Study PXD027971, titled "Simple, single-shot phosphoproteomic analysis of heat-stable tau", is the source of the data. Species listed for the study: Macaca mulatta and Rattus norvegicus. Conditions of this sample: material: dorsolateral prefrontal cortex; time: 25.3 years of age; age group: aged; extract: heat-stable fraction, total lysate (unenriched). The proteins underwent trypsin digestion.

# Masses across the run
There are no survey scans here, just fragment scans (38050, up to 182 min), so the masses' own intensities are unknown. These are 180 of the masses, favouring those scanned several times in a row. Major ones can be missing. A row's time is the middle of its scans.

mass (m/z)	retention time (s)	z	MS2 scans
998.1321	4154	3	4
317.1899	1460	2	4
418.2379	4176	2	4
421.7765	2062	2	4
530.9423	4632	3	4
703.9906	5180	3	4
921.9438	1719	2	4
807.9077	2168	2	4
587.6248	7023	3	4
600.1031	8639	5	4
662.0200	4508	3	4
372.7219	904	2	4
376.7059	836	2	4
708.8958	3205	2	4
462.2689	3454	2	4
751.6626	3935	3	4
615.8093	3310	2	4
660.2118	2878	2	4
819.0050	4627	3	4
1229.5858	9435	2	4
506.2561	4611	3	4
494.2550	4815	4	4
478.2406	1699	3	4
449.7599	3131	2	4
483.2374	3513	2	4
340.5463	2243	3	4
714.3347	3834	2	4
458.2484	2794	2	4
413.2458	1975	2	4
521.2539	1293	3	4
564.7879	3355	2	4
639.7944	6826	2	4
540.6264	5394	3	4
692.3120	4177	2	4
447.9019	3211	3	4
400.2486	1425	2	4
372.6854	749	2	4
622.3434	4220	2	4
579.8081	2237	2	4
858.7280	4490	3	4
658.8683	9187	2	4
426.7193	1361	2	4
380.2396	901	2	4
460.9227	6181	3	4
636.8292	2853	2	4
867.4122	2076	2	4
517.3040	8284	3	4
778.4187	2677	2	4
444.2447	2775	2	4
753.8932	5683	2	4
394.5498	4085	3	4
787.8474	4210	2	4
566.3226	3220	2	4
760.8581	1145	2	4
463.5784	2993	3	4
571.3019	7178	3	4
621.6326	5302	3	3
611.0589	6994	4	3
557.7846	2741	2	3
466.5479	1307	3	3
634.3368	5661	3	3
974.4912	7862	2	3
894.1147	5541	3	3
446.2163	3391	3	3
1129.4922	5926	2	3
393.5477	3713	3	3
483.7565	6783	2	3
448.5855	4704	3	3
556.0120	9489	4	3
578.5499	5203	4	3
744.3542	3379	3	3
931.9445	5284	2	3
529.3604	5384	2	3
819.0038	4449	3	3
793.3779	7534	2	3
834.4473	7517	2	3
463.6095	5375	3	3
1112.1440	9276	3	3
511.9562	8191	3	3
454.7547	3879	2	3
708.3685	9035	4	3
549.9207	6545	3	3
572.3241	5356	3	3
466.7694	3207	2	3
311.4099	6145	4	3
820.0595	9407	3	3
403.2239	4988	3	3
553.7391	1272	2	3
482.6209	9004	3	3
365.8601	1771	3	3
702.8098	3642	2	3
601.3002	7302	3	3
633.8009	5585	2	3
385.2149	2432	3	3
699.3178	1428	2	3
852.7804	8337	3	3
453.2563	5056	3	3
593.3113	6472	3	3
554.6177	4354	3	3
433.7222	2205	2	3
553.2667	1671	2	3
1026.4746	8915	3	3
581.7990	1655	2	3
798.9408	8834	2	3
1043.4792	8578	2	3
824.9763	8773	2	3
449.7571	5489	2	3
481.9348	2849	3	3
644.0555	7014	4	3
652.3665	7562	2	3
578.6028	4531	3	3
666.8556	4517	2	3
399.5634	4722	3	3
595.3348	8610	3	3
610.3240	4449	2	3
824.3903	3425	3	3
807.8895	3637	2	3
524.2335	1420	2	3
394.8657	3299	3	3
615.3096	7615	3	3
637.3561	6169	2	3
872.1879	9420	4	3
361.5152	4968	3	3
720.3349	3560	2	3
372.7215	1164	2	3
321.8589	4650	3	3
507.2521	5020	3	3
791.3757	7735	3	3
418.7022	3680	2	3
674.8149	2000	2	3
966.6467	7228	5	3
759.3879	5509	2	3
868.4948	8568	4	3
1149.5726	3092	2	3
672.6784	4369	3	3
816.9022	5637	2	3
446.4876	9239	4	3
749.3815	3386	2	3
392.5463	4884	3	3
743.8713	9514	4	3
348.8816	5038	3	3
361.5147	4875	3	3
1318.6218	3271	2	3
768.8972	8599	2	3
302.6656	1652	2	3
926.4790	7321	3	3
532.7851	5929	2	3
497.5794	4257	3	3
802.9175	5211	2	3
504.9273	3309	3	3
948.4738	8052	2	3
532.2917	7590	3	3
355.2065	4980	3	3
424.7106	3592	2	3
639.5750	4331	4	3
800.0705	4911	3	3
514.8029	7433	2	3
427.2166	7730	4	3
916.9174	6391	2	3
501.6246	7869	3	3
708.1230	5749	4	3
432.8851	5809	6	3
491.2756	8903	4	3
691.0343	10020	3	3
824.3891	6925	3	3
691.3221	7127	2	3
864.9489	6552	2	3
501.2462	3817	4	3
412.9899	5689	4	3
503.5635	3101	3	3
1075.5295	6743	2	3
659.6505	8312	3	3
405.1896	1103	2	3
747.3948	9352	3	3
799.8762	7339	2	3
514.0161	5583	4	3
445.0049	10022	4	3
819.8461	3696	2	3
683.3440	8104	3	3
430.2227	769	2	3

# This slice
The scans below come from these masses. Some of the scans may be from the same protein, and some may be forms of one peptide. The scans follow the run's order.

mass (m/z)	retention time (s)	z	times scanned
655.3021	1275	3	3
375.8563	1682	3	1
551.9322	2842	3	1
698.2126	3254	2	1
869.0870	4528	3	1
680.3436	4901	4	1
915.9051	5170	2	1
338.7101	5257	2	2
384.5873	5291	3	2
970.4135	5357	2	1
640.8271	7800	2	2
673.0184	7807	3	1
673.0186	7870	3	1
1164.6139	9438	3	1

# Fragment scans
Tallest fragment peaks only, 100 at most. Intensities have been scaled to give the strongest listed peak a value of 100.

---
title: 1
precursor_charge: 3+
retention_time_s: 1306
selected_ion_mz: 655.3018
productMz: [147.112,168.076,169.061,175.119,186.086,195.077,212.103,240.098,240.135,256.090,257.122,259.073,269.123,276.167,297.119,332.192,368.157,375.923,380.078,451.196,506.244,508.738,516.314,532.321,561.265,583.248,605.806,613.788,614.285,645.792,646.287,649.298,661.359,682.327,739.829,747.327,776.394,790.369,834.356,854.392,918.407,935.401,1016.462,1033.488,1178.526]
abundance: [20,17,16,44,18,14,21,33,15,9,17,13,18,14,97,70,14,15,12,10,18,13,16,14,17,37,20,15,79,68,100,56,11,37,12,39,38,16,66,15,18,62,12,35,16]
Peptide matches:
1. QGAGATN(+0.98)GKDKTSGENDGQK	confident
From: Purkinje cell protein 4 (PCP4, H9EPH8)
Ion assignments: 147.112 -> y1; 168.076 -> b2-18; 169.061 -> b2-17; 186.086 -> b2; 240.098 -> b3-17; 257.122 -> b3; 297.119 -> b4-17; 332.192 -> y3; 368.157 -> b5-17; 451.196 -> b10^2+; 506.244 -> b11-18^2+; 561.265 -> y5; 583.248 -> b7-18; 649.298 -> parent-18^3+; 682.327 -> y13^2+; 739.829 -> y14^2+; 747.327 -> y7; 790.369 -> y15^2+; 834.356 -> y8; 854.392 -> y17^2+; 918.407 -> y19^2+; 935.401 -> y9; 1178.526 -> y11

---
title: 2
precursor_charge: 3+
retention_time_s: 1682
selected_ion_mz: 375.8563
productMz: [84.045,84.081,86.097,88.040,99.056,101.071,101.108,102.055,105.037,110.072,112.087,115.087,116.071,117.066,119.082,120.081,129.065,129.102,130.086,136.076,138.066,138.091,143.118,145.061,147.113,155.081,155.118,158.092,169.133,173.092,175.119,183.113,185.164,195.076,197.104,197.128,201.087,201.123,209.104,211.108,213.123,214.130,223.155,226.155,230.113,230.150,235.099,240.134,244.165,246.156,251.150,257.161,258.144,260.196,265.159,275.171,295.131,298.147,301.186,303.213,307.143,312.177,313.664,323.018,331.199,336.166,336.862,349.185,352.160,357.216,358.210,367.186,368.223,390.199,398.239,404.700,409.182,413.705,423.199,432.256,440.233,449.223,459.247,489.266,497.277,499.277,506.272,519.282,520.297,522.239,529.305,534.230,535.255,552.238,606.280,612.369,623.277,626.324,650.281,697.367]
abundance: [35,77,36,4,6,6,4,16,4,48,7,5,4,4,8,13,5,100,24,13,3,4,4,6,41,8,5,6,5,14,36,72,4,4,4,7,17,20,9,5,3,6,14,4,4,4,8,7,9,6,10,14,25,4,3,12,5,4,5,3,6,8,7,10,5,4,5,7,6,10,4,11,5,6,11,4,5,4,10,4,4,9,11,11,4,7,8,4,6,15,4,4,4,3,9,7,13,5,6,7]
Peptide matches:
1. EVAEAHVDQK	confident
From: ES1 protein homolog, mitochondrial isoform Ia (C21orf33, H9Z1N5)
Ion assignments: 84.045 -> Imm-E-18; 84.081 -> Imm-K-17; 88.040 -> Imm-D; 101.071 -> Imm-Q; 101.108 -> Imm-K; 102.055 -> a1; 110.072 -> Imm-H; 129.102 -> y1-18; 130.086 -> y1-17; 138.091 -> y2^2+; 147.113 -> y1; 201.123 -> a2; 211.108 -> b2-18; 257.161 -> y2-18; 258.144 -> y2-17; 275.171 -> y2; 313.664 -> y5^2+; 349.185 -> y6^2+; 352.160 -> internal HVD; 390.199 -> y3; 404.700 -> y7-18^2+; 409.182 -> internal AEAH; 413.705 -> y7^2+; 423.199 -> internal AHVD; 449.223 -> y8^2+; 489.266 -> y4; 626.324 -> y5; 697.367 -> y6

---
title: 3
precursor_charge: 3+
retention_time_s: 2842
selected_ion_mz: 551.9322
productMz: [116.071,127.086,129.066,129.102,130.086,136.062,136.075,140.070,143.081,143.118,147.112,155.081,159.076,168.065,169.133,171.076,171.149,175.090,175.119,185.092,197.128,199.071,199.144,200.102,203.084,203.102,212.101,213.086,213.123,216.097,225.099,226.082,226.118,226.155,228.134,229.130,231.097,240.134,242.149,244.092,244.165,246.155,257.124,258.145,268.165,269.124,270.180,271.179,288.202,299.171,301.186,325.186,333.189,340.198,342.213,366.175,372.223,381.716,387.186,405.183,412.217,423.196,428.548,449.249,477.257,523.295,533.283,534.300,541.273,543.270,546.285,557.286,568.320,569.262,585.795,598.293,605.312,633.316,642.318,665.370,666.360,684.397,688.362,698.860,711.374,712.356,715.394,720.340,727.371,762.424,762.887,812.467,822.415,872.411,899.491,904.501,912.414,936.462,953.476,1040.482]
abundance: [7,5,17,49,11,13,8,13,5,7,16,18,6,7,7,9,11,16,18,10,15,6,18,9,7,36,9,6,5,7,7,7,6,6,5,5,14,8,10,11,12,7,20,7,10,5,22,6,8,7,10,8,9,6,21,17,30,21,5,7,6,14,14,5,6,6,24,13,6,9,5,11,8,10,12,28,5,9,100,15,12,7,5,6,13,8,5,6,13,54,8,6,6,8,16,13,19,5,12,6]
Peptide matches:
1. TENENLNQIGHQEK	fairly confident
From: G protein-coupled receptor 158 (GPR158, F7H1N3)
Ion assignments: 129.102 -> y1-18; 130.086 -> y1-17; 147.112 -> y1; 203.102 -> a2; 213.086 -> b2-18; 231.097 -> b2; 258.145 -> y2-18; 387.186 -> y3-17; 541.273 -> y4; 598.293 -> y5; 711.374 -> y6; 822.415 -> y7-17; 953.476 -> y8

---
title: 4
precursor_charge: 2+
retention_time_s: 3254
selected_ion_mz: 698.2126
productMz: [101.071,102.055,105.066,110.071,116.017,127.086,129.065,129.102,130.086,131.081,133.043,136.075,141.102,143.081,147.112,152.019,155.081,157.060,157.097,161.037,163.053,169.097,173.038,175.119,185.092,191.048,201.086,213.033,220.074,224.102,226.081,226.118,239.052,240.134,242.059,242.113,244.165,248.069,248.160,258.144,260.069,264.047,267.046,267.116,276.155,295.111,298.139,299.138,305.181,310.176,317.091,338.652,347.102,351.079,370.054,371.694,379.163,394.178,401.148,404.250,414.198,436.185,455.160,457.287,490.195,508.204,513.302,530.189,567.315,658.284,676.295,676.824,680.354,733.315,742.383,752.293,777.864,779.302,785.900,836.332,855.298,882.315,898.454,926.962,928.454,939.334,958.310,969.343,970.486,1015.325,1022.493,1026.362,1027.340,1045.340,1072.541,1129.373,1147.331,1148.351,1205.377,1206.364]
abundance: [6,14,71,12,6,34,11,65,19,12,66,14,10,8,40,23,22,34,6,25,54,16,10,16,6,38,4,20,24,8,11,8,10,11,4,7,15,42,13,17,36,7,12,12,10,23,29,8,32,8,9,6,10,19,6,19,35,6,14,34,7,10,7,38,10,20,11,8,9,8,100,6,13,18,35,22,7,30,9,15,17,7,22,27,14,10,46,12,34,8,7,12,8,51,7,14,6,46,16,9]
Peptide matches: no confident match

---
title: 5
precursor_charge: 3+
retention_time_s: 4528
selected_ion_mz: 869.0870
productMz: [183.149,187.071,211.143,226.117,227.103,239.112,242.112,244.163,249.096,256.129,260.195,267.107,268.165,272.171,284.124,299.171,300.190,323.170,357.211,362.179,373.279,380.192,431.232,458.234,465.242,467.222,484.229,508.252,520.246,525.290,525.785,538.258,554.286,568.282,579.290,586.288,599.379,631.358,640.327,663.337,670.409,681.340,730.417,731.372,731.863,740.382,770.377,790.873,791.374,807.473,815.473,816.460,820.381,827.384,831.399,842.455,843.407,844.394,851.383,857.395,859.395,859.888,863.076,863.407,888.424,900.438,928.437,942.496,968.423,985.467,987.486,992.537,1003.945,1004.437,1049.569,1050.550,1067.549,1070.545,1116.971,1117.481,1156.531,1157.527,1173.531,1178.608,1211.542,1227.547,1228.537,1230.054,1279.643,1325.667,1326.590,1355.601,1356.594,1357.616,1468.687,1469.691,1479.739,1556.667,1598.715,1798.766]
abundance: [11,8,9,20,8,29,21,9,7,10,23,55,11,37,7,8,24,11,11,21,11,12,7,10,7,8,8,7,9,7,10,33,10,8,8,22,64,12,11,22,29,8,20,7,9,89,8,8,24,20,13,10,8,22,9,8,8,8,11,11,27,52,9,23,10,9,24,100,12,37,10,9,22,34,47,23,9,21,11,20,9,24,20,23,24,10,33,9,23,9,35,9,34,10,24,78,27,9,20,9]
Peptide matches:
1. EATRQPSGTGPEDTEGGQHAPELLK	confident
From: Microtubule-associated protein (MAPT, F6R387)
Ion assignments: 242.112 -> internal PSG; 256.129 -> internal TGP; 260.195 -> y2; 284.124 -> b3-18; 300.190 -> y5^2+; 373.279 -> y3; 458.234 -> b4; 484.229 -> b10-18^2+; 525.290 -> y10^2+; 568.282 -> b5-18; 586.288 -> b5; 599.379 -> y5; 640.327 -> y12^2+; 670.409 -> y6; 770.377 -> b7; 807.473 -> y7; 827.384 -> b8; 863.076 -> parent-18^3+; 863.407 -> parent-17^3+; 928.437 -> b9; 968.423 -> b19^2+; 985.467 -> b10; 992.537 -> y9; 1003.945 -> b20^2+; 1049.569 -> y10; 1116.971 -> b22^2+; 1117.481 -> b22^2+ isotope; 1173.531 -> b23^2+; 1178.608 -> y11; 1211.542 -> b12; 1230.054 -> b24^2+; 1279.643 -> y12; 1326.590 -> b13; 1556.667 -> b15; 1798.766 -> b18

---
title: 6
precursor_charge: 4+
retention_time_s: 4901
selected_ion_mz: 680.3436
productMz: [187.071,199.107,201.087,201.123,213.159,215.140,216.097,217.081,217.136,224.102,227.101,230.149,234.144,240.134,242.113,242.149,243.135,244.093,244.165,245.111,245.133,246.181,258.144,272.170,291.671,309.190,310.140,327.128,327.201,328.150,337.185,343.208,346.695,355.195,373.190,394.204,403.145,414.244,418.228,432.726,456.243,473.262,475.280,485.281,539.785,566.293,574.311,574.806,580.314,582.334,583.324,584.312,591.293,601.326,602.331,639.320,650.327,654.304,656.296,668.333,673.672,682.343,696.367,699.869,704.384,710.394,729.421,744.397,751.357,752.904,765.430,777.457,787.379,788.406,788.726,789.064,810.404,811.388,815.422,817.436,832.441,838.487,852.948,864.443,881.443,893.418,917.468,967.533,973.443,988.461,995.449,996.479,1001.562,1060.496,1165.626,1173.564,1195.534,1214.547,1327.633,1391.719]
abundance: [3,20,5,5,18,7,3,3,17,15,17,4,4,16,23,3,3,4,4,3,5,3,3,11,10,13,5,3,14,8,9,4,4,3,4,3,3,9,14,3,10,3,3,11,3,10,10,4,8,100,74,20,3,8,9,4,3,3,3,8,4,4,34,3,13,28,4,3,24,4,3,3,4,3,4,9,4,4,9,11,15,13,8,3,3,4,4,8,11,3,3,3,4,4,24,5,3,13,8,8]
Peptide matches:
1. GPSLGEDTKEAELPEPTEKQPAAAPR	confident
From: Microtubule-associated protein (MAPT, F6R387)
Ion assignments: 187.071 -> internal GE; 199.107 -> internal PT; 201.087 -> internal EA; 201.123 -> internal SL; 215.140 -> internal EL-28; 217.081 -> internal DT; 224.102 -> b3-18; 227.101 -> internal PE; 230.149 -> internal TK; 240.134 -> internal PAA; 242.113 -> b3; 243.135 -> internal EL; 258.144 -> internal KE; 272.170 -> y2; 291.671 -> y6^2+; 310.140 -> internal EPT-18; 327.201 -> a4; 328.150 -> internal EPT; 337.185 -> b4-18; 343.208 -> y3; 355.195 -> b4; 394.204 -> b5-18; 403.145 -> internal GEDT; 414.244 -> y4; 456.243 -> internal PTEK; 485.281 -> y5; 574.311 -> y11-18^2+; 574.806 -> y11-17^2+; 582.334 -> y6; 583.324 -> y11^2+; 639.320 -> y12-17^2+; 656.296 -> b7; 682.343 -> internal PEPTEK; 696.367 -> y13^2+; 710.394 -> y7; 744.397 -> y14-17^2+; 752.904 -> y14^2+; 788.726 -> y22^3+; 789.064 -> y22^3+ isotope; 817.436 -> y15^2+; 838.487 -> y8; 852.948 -> y16^2+; 917.468 -> y17^2+; 967.533 -> y9; 1060.496 -> b20-17^2+; 1165.626 -> y11; 1173.564 -> y22-18^2+; 1214.547 -> b12; 1327.633 -> b13; 1391.719 -> y13

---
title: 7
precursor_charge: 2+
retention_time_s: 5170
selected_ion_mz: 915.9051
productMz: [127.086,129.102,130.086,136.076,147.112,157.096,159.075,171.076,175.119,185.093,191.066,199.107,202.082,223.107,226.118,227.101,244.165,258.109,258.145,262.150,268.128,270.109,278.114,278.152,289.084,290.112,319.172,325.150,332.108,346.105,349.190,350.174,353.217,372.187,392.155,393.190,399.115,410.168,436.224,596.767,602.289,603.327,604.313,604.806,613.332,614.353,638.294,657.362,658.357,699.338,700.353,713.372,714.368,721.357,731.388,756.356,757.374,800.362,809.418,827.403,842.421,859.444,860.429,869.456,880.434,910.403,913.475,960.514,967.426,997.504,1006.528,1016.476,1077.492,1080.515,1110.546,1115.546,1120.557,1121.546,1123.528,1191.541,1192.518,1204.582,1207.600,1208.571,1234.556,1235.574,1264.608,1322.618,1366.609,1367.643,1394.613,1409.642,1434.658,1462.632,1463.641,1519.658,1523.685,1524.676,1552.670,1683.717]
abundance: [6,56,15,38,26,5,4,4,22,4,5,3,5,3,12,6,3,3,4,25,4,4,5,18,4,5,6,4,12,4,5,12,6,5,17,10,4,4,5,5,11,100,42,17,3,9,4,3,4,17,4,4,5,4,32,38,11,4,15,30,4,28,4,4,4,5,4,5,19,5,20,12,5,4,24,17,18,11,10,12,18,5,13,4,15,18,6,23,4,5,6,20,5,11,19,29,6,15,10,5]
Peptide matches:
1. GSYNSSN(+0.98)NFQQPLMSR	fairly confident
2. GSYNSSNN(+0.98)FQQPLMSR	doubtful
Localization is not certain.
From: G protein-coupled receptor 158 (GPR158, F7H1N3)
Ion assignments, assuming the first: 136.076 -> Imm-Y; 175.119 -> y1; 262.150 -> y2; 290.112 -> b3-18; 393.190 -> y3; 603.327 -> y5; 713.372 -> y6-18; 731.388 -> y6; 842.421 -> y7-17; 859.444 -> y7; 1120.557 -> y9; 1235.574 -> y10; 1322.618 -> y11; 1409.642 -> y12; 1523.685 -> y13

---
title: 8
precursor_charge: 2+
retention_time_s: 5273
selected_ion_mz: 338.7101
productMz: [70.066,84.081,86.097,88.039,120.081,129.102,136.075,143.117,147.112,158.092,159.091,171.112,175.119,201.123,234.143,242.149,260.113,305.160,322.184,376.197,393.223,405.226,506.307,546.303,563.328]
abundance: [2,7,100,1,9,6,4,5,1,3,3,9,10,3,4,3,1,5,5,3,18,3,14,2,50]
Peptide matches: no confident match

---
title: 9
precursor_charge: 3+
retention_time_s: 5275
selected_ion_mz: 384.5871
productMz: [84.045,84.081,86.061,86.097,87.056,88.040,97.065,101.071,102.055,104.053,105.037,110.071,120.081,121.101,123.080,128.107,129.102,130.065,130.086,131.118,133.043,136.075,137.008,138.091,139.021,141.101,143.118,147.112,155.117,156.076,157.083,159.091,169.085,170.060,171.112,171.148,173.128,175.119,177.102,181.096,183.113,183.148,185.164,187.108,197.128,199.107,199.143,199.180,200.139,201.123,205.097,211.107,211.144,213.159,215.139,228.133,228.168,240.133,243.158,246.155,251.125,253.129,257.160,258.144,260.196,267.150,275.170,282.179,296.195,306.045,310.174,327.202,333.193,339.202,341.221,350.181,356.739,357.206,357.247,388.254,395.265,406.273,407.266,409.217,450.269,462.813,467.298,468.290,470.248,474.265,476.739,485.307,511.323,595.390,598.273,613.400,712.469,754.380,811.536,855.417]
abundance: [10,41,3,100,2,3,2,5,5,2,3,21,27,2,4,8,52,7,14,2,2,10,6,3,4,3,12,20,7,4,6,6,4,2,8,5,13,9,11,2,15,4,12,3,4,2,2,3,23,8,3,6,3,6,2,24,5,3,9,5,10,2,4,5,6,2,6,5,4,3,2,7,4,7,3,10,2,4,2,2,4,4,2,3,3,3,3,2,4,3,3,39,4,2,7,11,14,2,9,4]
Peptide matches:
1. LNLVVKPLQK	confident
From: Ubiquitin-like protein 4A (UBL4A, A0A5F7ZPA6)
Ion assignments: 84.045 -> Imm-Q-17; 84.081 -> Imm-K-17; 86.097 -> Imm-L/I; 87.056 -> Imm-N; 101.071 -> Imm-Q; 129.102 -> y1-18; 130.086 -> y1-17; 138.091 -> y2^2+; 147.112 -> y1; 200.139 -> a2; 211.107 -> b2-17; 228.133 -> b2; 243.158 -> y4^2+; 257.160 -> y2-18; 258.144 -> y2-17; 275.170 -> y2; 327.202 -> internal NLV; 339.202 -> internal PLQ; 341.221 -> b3; 356.739 -> y6^2+; 388.254 -> y3; 406.273 -> y7^2+; 462.813 -> y8^2+; 467.298 -> y4-18; 485.307 -> y4; 511.323 -> y9-17^2+; 613.400 -> y5; 712.469 -> y6; 811.536 -> y7

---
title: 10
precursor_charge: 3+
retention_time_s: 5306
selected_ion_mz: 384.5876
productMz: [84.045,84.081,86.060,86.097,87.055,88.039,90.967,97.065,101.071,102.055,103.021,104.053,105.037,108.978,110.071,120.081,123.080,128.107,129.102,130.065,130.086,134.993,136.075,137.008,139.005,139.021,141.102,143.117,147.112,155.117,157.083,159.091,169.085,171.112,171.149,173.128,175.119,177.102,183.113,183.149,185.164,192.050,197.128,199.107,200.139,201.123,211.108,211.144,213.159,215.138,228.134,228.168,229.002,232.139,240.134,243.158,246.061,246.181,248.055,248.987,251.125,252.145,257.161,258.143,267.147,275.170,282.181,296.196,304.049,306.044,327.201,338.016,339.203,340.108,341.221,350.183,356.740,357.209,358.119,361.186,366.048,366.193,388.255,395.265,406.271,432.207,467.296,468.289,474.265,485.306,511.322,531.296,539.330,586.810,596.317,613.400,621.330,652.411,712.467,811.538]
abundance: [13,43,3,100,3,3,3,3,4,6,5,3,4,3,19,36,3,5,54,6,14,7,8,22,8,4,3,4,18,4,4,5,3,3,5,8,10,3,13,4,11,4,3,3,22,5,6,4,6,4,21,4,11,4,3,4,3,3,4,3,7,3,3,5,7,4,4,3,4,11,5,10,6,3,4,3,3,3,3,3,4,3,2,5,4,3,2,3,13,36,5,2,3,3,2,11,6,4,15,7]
Same precursor as scan 9. Shared peaks include that scan's y3, y4, y4^2+, y5, y6, y6^2+, y7 and y7^2+.
Peptide matches:
1. LNLVVKPLQK	confident
From: Ubiquitin-like protein 4A (UBL4A, A0A5F7ZPA6)
Ion assignments: 84.045 -> Imm-Q-17; 84.081 -> Imm-K-17; 86.097 -> Imm-L/I; 87.055 -> Imm-N; 101.071 -> Imm-Q; 129.102 -> y1-18; 130.086 -> y1-17; 147.112 -> y1; 200.139 -> a2; 211.108 -> b2-17; 228.134 -> b2; 243.158 -> y4^2+; 257.161 -> y2-18; 258.143 -> y2-17; 275.170 -> y2; 327.201 -> internal NLV; 339.203 -> internal PLQ; 341.221 -> b3; 356.740 -> y6^2+; 388.255 -> y3; 406.271 -> y7^2+; 467.296 -> y4-18; 485.306 -> y4; 511.322 -> y9-17^2+; 613.400 -> y5; 712.467 -> y6; 811.538 -> y7

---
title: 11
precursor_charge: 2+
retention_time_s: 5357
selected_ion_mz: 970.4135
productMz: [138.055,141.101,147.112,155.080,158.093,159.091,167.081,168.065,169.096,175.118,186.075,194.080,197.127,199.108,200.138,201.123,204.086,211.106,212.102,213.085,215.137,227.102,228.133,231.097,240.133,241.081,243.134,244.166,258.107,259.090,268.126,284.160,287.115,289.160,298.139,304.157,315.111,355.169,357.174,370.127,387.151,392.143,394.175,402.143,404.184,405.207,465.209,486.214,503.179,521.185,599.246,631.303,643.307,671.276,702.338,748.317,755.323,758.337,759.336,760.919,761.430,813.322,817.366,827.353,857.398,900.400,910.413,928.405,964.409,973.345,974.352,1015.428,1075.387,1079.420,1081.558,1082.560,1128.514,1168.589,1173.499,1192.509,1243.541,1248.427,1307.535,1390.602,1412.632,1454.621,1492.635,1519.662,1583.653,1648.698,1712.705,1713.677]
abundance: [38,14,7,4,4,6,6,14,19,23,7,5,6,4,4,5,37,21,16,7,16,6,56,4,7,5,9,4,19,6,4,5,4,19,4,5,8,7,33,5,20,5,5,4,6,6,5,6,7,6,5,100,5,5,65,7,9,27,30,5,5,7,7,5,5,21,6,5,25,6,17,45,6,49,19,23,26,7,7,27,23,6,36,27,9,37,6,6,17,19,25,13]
Peptide matches:
1. VQEEFDIDM(+15.99)DAPETER	confident
From: Purkinje cell protein 4 (PCP4, H9EPH8)
Ion assignments: 141.101 -> internal AP-28; 158.093 -> y1-17; 169.096 -> internal AP; 175.118 -> y1; 199.108 -> internal PE-28; 200.138 -> a2; 211.106 -> b2-17; 213.085 -> internal ET-18; 227.102 -> internal PE; 228.133 -> b2; 231.097 -> internal ET; 241.081 -> internal EE-18; 258.107 -> internal QE; 259.090 -> internal EE; 298.139 -> internal APE; 304.157 -> y2; 357.174 -> b3; 387.151 -> internal QEE; 392.143 -> internal EFD; 405.207 -> y3; 486.214 -> b4; 521.185 -> internal EEFD; 631.303 -> y5; 702.338 -> y6; 748.317 -> b6; 817.366 -> y7; 900.400 -> y8-64; 964.409 -> y8; 1015.428 -> y9-64; 1079.420 -> y9; 1128.514 -> y10-64; 1192.509 -> y10; 1243.541 -> y11-64; 1307.535 -> y11; 1390.602 -> y12-64; 1454.621 -> y12; 1583.653 -> y13; 1648.698 -> y14-64; 1712.705 -> y14

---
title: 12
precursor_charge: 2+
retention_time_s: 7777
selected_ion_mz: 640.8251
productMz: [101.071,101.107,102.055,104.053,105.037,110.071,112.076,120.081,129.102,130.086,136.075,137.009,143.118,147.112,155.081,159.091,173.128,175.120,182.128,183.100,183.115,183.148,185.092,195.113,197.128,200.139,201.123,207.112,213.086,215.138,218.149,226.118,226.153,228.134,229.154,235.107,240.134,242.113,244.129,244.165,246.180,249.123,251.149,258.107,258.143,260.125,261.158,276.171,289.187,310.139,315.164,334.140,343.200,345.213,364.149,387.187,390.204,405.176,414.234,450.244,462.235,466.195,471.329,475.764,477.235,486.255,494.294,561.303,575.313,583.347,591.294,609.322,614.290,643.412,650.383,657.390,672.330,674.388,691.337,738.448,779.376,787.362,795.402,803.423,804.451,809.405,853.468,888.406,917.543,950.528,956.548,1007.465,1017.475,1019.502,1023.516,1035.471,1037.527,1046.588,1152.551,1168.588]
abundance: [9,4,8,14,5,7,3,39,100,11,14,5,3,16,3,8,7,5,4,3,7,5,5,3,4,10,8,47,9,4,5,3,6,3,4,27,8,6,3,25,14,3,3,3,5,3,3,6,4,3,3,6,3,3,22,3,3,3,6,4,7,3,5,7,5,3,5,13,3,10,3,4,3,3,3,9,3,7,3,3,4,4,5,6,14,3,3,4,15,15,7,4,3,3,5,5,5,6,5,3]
Peptide matches:
1. KEEVWDTFKV	fairly confident
From: G protein-coupled receptor 158 (GPR158, F7H1N3)
Ion assignments: 101.107 -> a1; 102.055 -> Imm-E; 120.081 -> Imm-F; 159.091 -> Imm-W; 229.154 -> y2-17; 240.134 -> b2-18; 246.180 -> y2; 258.143 -> b2; 387.187 -> b3; 486.255 -> b4; 494.294 -> y4; 609.322 -> y5; 672.330 -> b5; 787.362 -> b6; 795.402 -> y6; 888.406 -> b7; 1017.475 -> b8-18; 1023.516 -> y8; 1035.471 -> b8; 1152.551 -> y9

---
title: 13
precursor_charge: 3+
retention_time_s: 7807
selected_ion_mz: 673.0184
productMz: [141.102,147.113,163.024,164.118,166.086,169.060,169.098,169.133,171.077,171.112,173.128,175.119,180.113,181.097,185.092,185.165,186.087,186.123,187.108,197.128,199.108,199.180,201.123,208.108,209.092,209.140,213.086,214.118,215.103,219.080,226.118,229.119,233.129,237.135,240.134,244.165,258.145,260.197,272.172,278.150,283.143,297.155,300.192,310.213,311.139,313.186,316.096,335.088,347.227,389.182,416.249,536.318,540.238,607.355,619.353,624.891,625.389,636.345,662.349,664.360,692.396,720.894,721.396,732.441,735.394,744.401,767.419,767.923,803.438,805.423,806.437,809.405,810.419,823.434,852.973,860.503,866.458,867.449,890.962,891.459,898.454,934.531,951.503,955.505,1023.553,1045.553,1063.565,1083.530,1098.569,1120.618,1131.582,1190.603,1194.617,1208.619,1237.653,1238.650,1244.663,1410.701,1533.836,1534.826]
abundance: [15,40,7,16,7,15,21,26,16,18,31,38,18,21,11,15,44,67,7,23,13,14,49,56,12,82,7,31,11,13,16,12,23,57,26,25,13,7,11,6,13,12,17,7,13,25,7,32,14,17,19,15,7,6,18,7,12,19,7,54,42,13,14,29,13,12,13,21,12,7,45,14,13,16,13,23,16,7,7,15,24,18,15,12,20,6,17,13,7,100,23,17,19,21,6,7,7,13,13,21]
Peptide matches:
1. HVSIVASEMEKNPTFSLK	confident
From: G protein-coupled receptor 158 (GPR158, F7H1N3)
Ion assignments: 147.113 -> y1; 209.140 -> a2; 237.135 -> b2; 240.134 -> internal VAS-18; 258.145 -> internal VAS; 260.197 -> y2; 300.192 -> internal VSI; 347.227 -> y3; 389.182 -> internal MEK; 536.318 -> b5; 607.355 -> b6; 692.396 -> y6; 805.423 -> b8-18; 806.437 -> y7; 823.434 -> b8; 890.962 -> y16^2+; 891.459 -> y16^2+ isotope; 934.531 -> y8; 1045.553 -> y9-18; 1063.565 -> y9; 1194.617 -> y10; 1410.701 -> y12

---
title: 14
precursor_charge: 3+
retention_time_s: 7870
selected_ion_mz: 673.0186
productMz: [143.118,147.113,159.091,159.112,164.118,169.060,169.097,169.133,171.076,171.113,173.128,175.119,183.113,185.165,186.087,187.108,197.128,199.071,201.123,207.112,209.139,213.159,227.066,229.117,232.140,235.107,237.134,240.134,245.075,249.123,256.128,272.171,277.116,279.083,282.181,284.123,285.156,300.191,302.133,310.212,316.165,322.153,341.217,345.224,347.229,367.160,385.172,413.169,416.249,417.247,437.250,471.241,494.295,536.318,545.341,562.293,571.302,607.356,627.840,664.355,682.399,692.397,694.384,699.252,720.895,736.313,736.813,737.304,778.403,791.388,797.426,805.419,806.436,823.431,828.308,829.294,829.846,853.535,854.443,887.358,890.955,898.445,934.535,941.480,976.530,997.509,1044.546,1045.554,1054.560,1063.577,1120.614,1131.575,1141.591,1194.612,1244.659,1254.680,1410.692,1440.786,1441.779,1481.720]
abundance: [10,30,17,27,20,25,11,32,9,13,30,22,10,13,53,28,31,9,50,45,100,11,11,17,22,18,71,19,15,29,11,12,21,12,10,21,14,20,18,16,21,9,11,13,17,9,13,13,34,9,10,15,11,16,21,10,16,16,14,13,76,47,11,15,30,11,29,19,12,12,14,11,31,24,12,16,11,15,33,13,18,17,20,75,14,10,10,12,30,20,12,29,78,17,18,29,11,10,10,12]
The same precursor as scan 13. Shared peaks include that scan's y3, y6, y7, y8, y9, y10, y12 and y16^2+.
Peptide matches:
1. HVSIVASEMEKNPTFSLK	confident
From: G protein-coupled receptor 158 (GPR158, F7H1N3)
Ion assignments: 147.113 -> y1; 209.139 -> a2; 237.134 -> b2; 282.181 -> internal VSI-18; 300.191 -> internal VSI; 347.229 -> y3; 437.250 -> b4; 494.295 -> y4; 536.318 -> b5; 607.356 -> b6; 692.397 -> y6; 694.384 -> b7; 805.419 -> b8-18; 806.436 -> y7; 823.431 -> b8; 890.955 -> y16^2+; 934.535 -> y8; 1045.554 -> y9-18; 1063.577 -> y9; 1194.612 -> y10; 1410.692 -> y12; 1481.720 -> y13
Probable co-eluting peptide: VSFEDSVISLSGDHSIIGR [z=3] - 175.119 -> y1; 187.108 -> b2; 232.140 -> y2; 345.224 -> y3; 545.341 -> y5; 682.399 -> y6; 797.426 -> y7; 854.443 -> y8; 941.480 -> y9; 1054.560 -> y10; 1141.591 -> y11; 1254.680 -> y12; 1440.786 -> y14

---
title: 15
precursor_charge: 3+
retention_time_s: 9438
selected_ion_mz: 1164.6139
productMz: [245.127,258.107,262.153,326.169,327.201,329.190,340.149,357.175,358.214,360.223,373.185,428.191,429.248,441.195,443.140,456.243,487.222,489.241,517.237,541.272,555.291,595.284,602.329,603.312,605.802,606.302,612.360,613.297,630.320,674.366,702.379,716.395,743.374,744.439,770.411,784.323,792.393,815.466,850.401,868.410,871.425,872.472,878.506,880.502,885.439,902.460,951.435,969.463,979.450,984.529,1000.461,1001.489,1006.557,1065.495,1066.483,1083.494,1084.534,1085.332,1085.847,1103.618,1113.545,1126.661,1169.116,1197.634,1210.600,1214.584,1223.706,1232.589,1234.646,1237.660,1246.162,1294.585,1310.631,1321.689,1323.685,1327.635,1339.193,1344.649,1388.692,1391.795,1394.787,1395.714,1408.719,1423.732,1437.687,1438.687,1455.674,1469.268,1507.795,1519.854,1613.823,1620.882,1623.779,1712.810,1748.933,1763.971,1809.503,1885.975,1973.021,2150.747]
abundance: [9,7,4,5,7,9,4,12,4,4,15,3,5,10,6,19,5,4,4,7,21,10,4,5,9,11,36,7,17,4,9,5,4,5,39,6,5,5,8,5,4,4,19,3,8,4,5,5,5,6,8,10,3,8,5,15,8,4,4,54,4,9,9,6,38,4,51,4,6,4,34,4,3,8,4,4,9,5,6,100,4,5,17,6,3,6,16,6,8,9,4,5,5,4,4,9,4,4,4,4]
Peptide matches:
1. VVQEVFLGEPGPPGLSHQLVSSMPGAPLLPEGPR	confident
From: Microtubule-associated protein (MAPT, F6R387)
Ion assignments: 327.201 -> b3; 329.190 -> y3; 357.175 -> internal VQE; 456.243 -> b4; 555.291 -> y5; 702.379 -> b6; 815.466 -> b7; 872.472 -> b8; 878.506 -> y8; 984.529 -> b19-17^2+; 1006.557 -> y10; 1103.618 -> y11; 1169.116 -> y23^2+; 1197.634 -> y24^2+; 1234.646 -> y12; 1237.660 -> y25-17^2+; 1246.162 -> y25^2+; 1321.689 -> y13; 1339.193 -> y27^2+; 1395.714 -> y28^2+; 1408.719 -> y14; 1469.268 -> b29^2+; 1507.795 -> y15; 1620.882 -> y16; 1748.933 -> y17; 1885.975 -> y18; 1973.021 -> y19

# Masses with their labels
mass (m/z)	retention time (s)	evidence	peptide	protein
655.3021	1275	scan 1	QGAGATN(+0.98)GKDKTSGENDGQK	PCP4
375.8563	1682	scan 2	EVAEAHVDQK	C21orf33
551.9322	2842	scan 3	TENENLNQIGHQEK	GPR158
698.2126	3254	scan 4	not assigned	-
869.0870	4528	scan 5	EATRQPSGTGPEDTEGGQHAPELLK	MAPT
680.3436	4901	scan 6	GPSLGEDTKEAELPEPTEKQPAAAPR	MAPT
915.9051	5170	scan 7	GSYNSSN(+0.98)NFQQPLMSR (site uncertain)	GPR158
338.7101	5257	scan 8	not assigned	-
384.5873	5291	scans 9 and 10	LNLVVKPLQK	UBL4A
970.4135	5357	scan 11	VQEEFDIDM(+15.99)DAPETER	PCP4
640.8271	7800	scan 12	KEEVWDTFKV	GPR158
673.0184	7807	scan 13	HVSIVASEMEKNPTFSLK	GPR158
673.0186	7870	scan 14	HVSIVASEMEKNPTFSLK	GPR158
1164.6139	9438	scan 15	VVQEVFLGEPGPPGLSHQLVSSMPGAPLLPEGPR	MAPT

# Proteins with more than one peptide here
- Scans 1 and 11: 2 peptides of Purkinje cell protein 4 (PCP4, H9EPH8). These scans cover residues 5-24 and 26-41 of its 62 residues.
- Scans 3, 7, 12, 13 and 14: 4 peptides of G protein-coupled receptor 158 (GPR158, F7H1N3). These scans cover residues 1028-1045, 1129-1142, 1152-1167 and 1205-1214 of its 1214 residues.
- Scans 5, 6 and 15: 3 peptides of Microtubule-associated protein (MAPT, F6R387). These scans cover residues 131-189 and 339-364 of its 776 residues.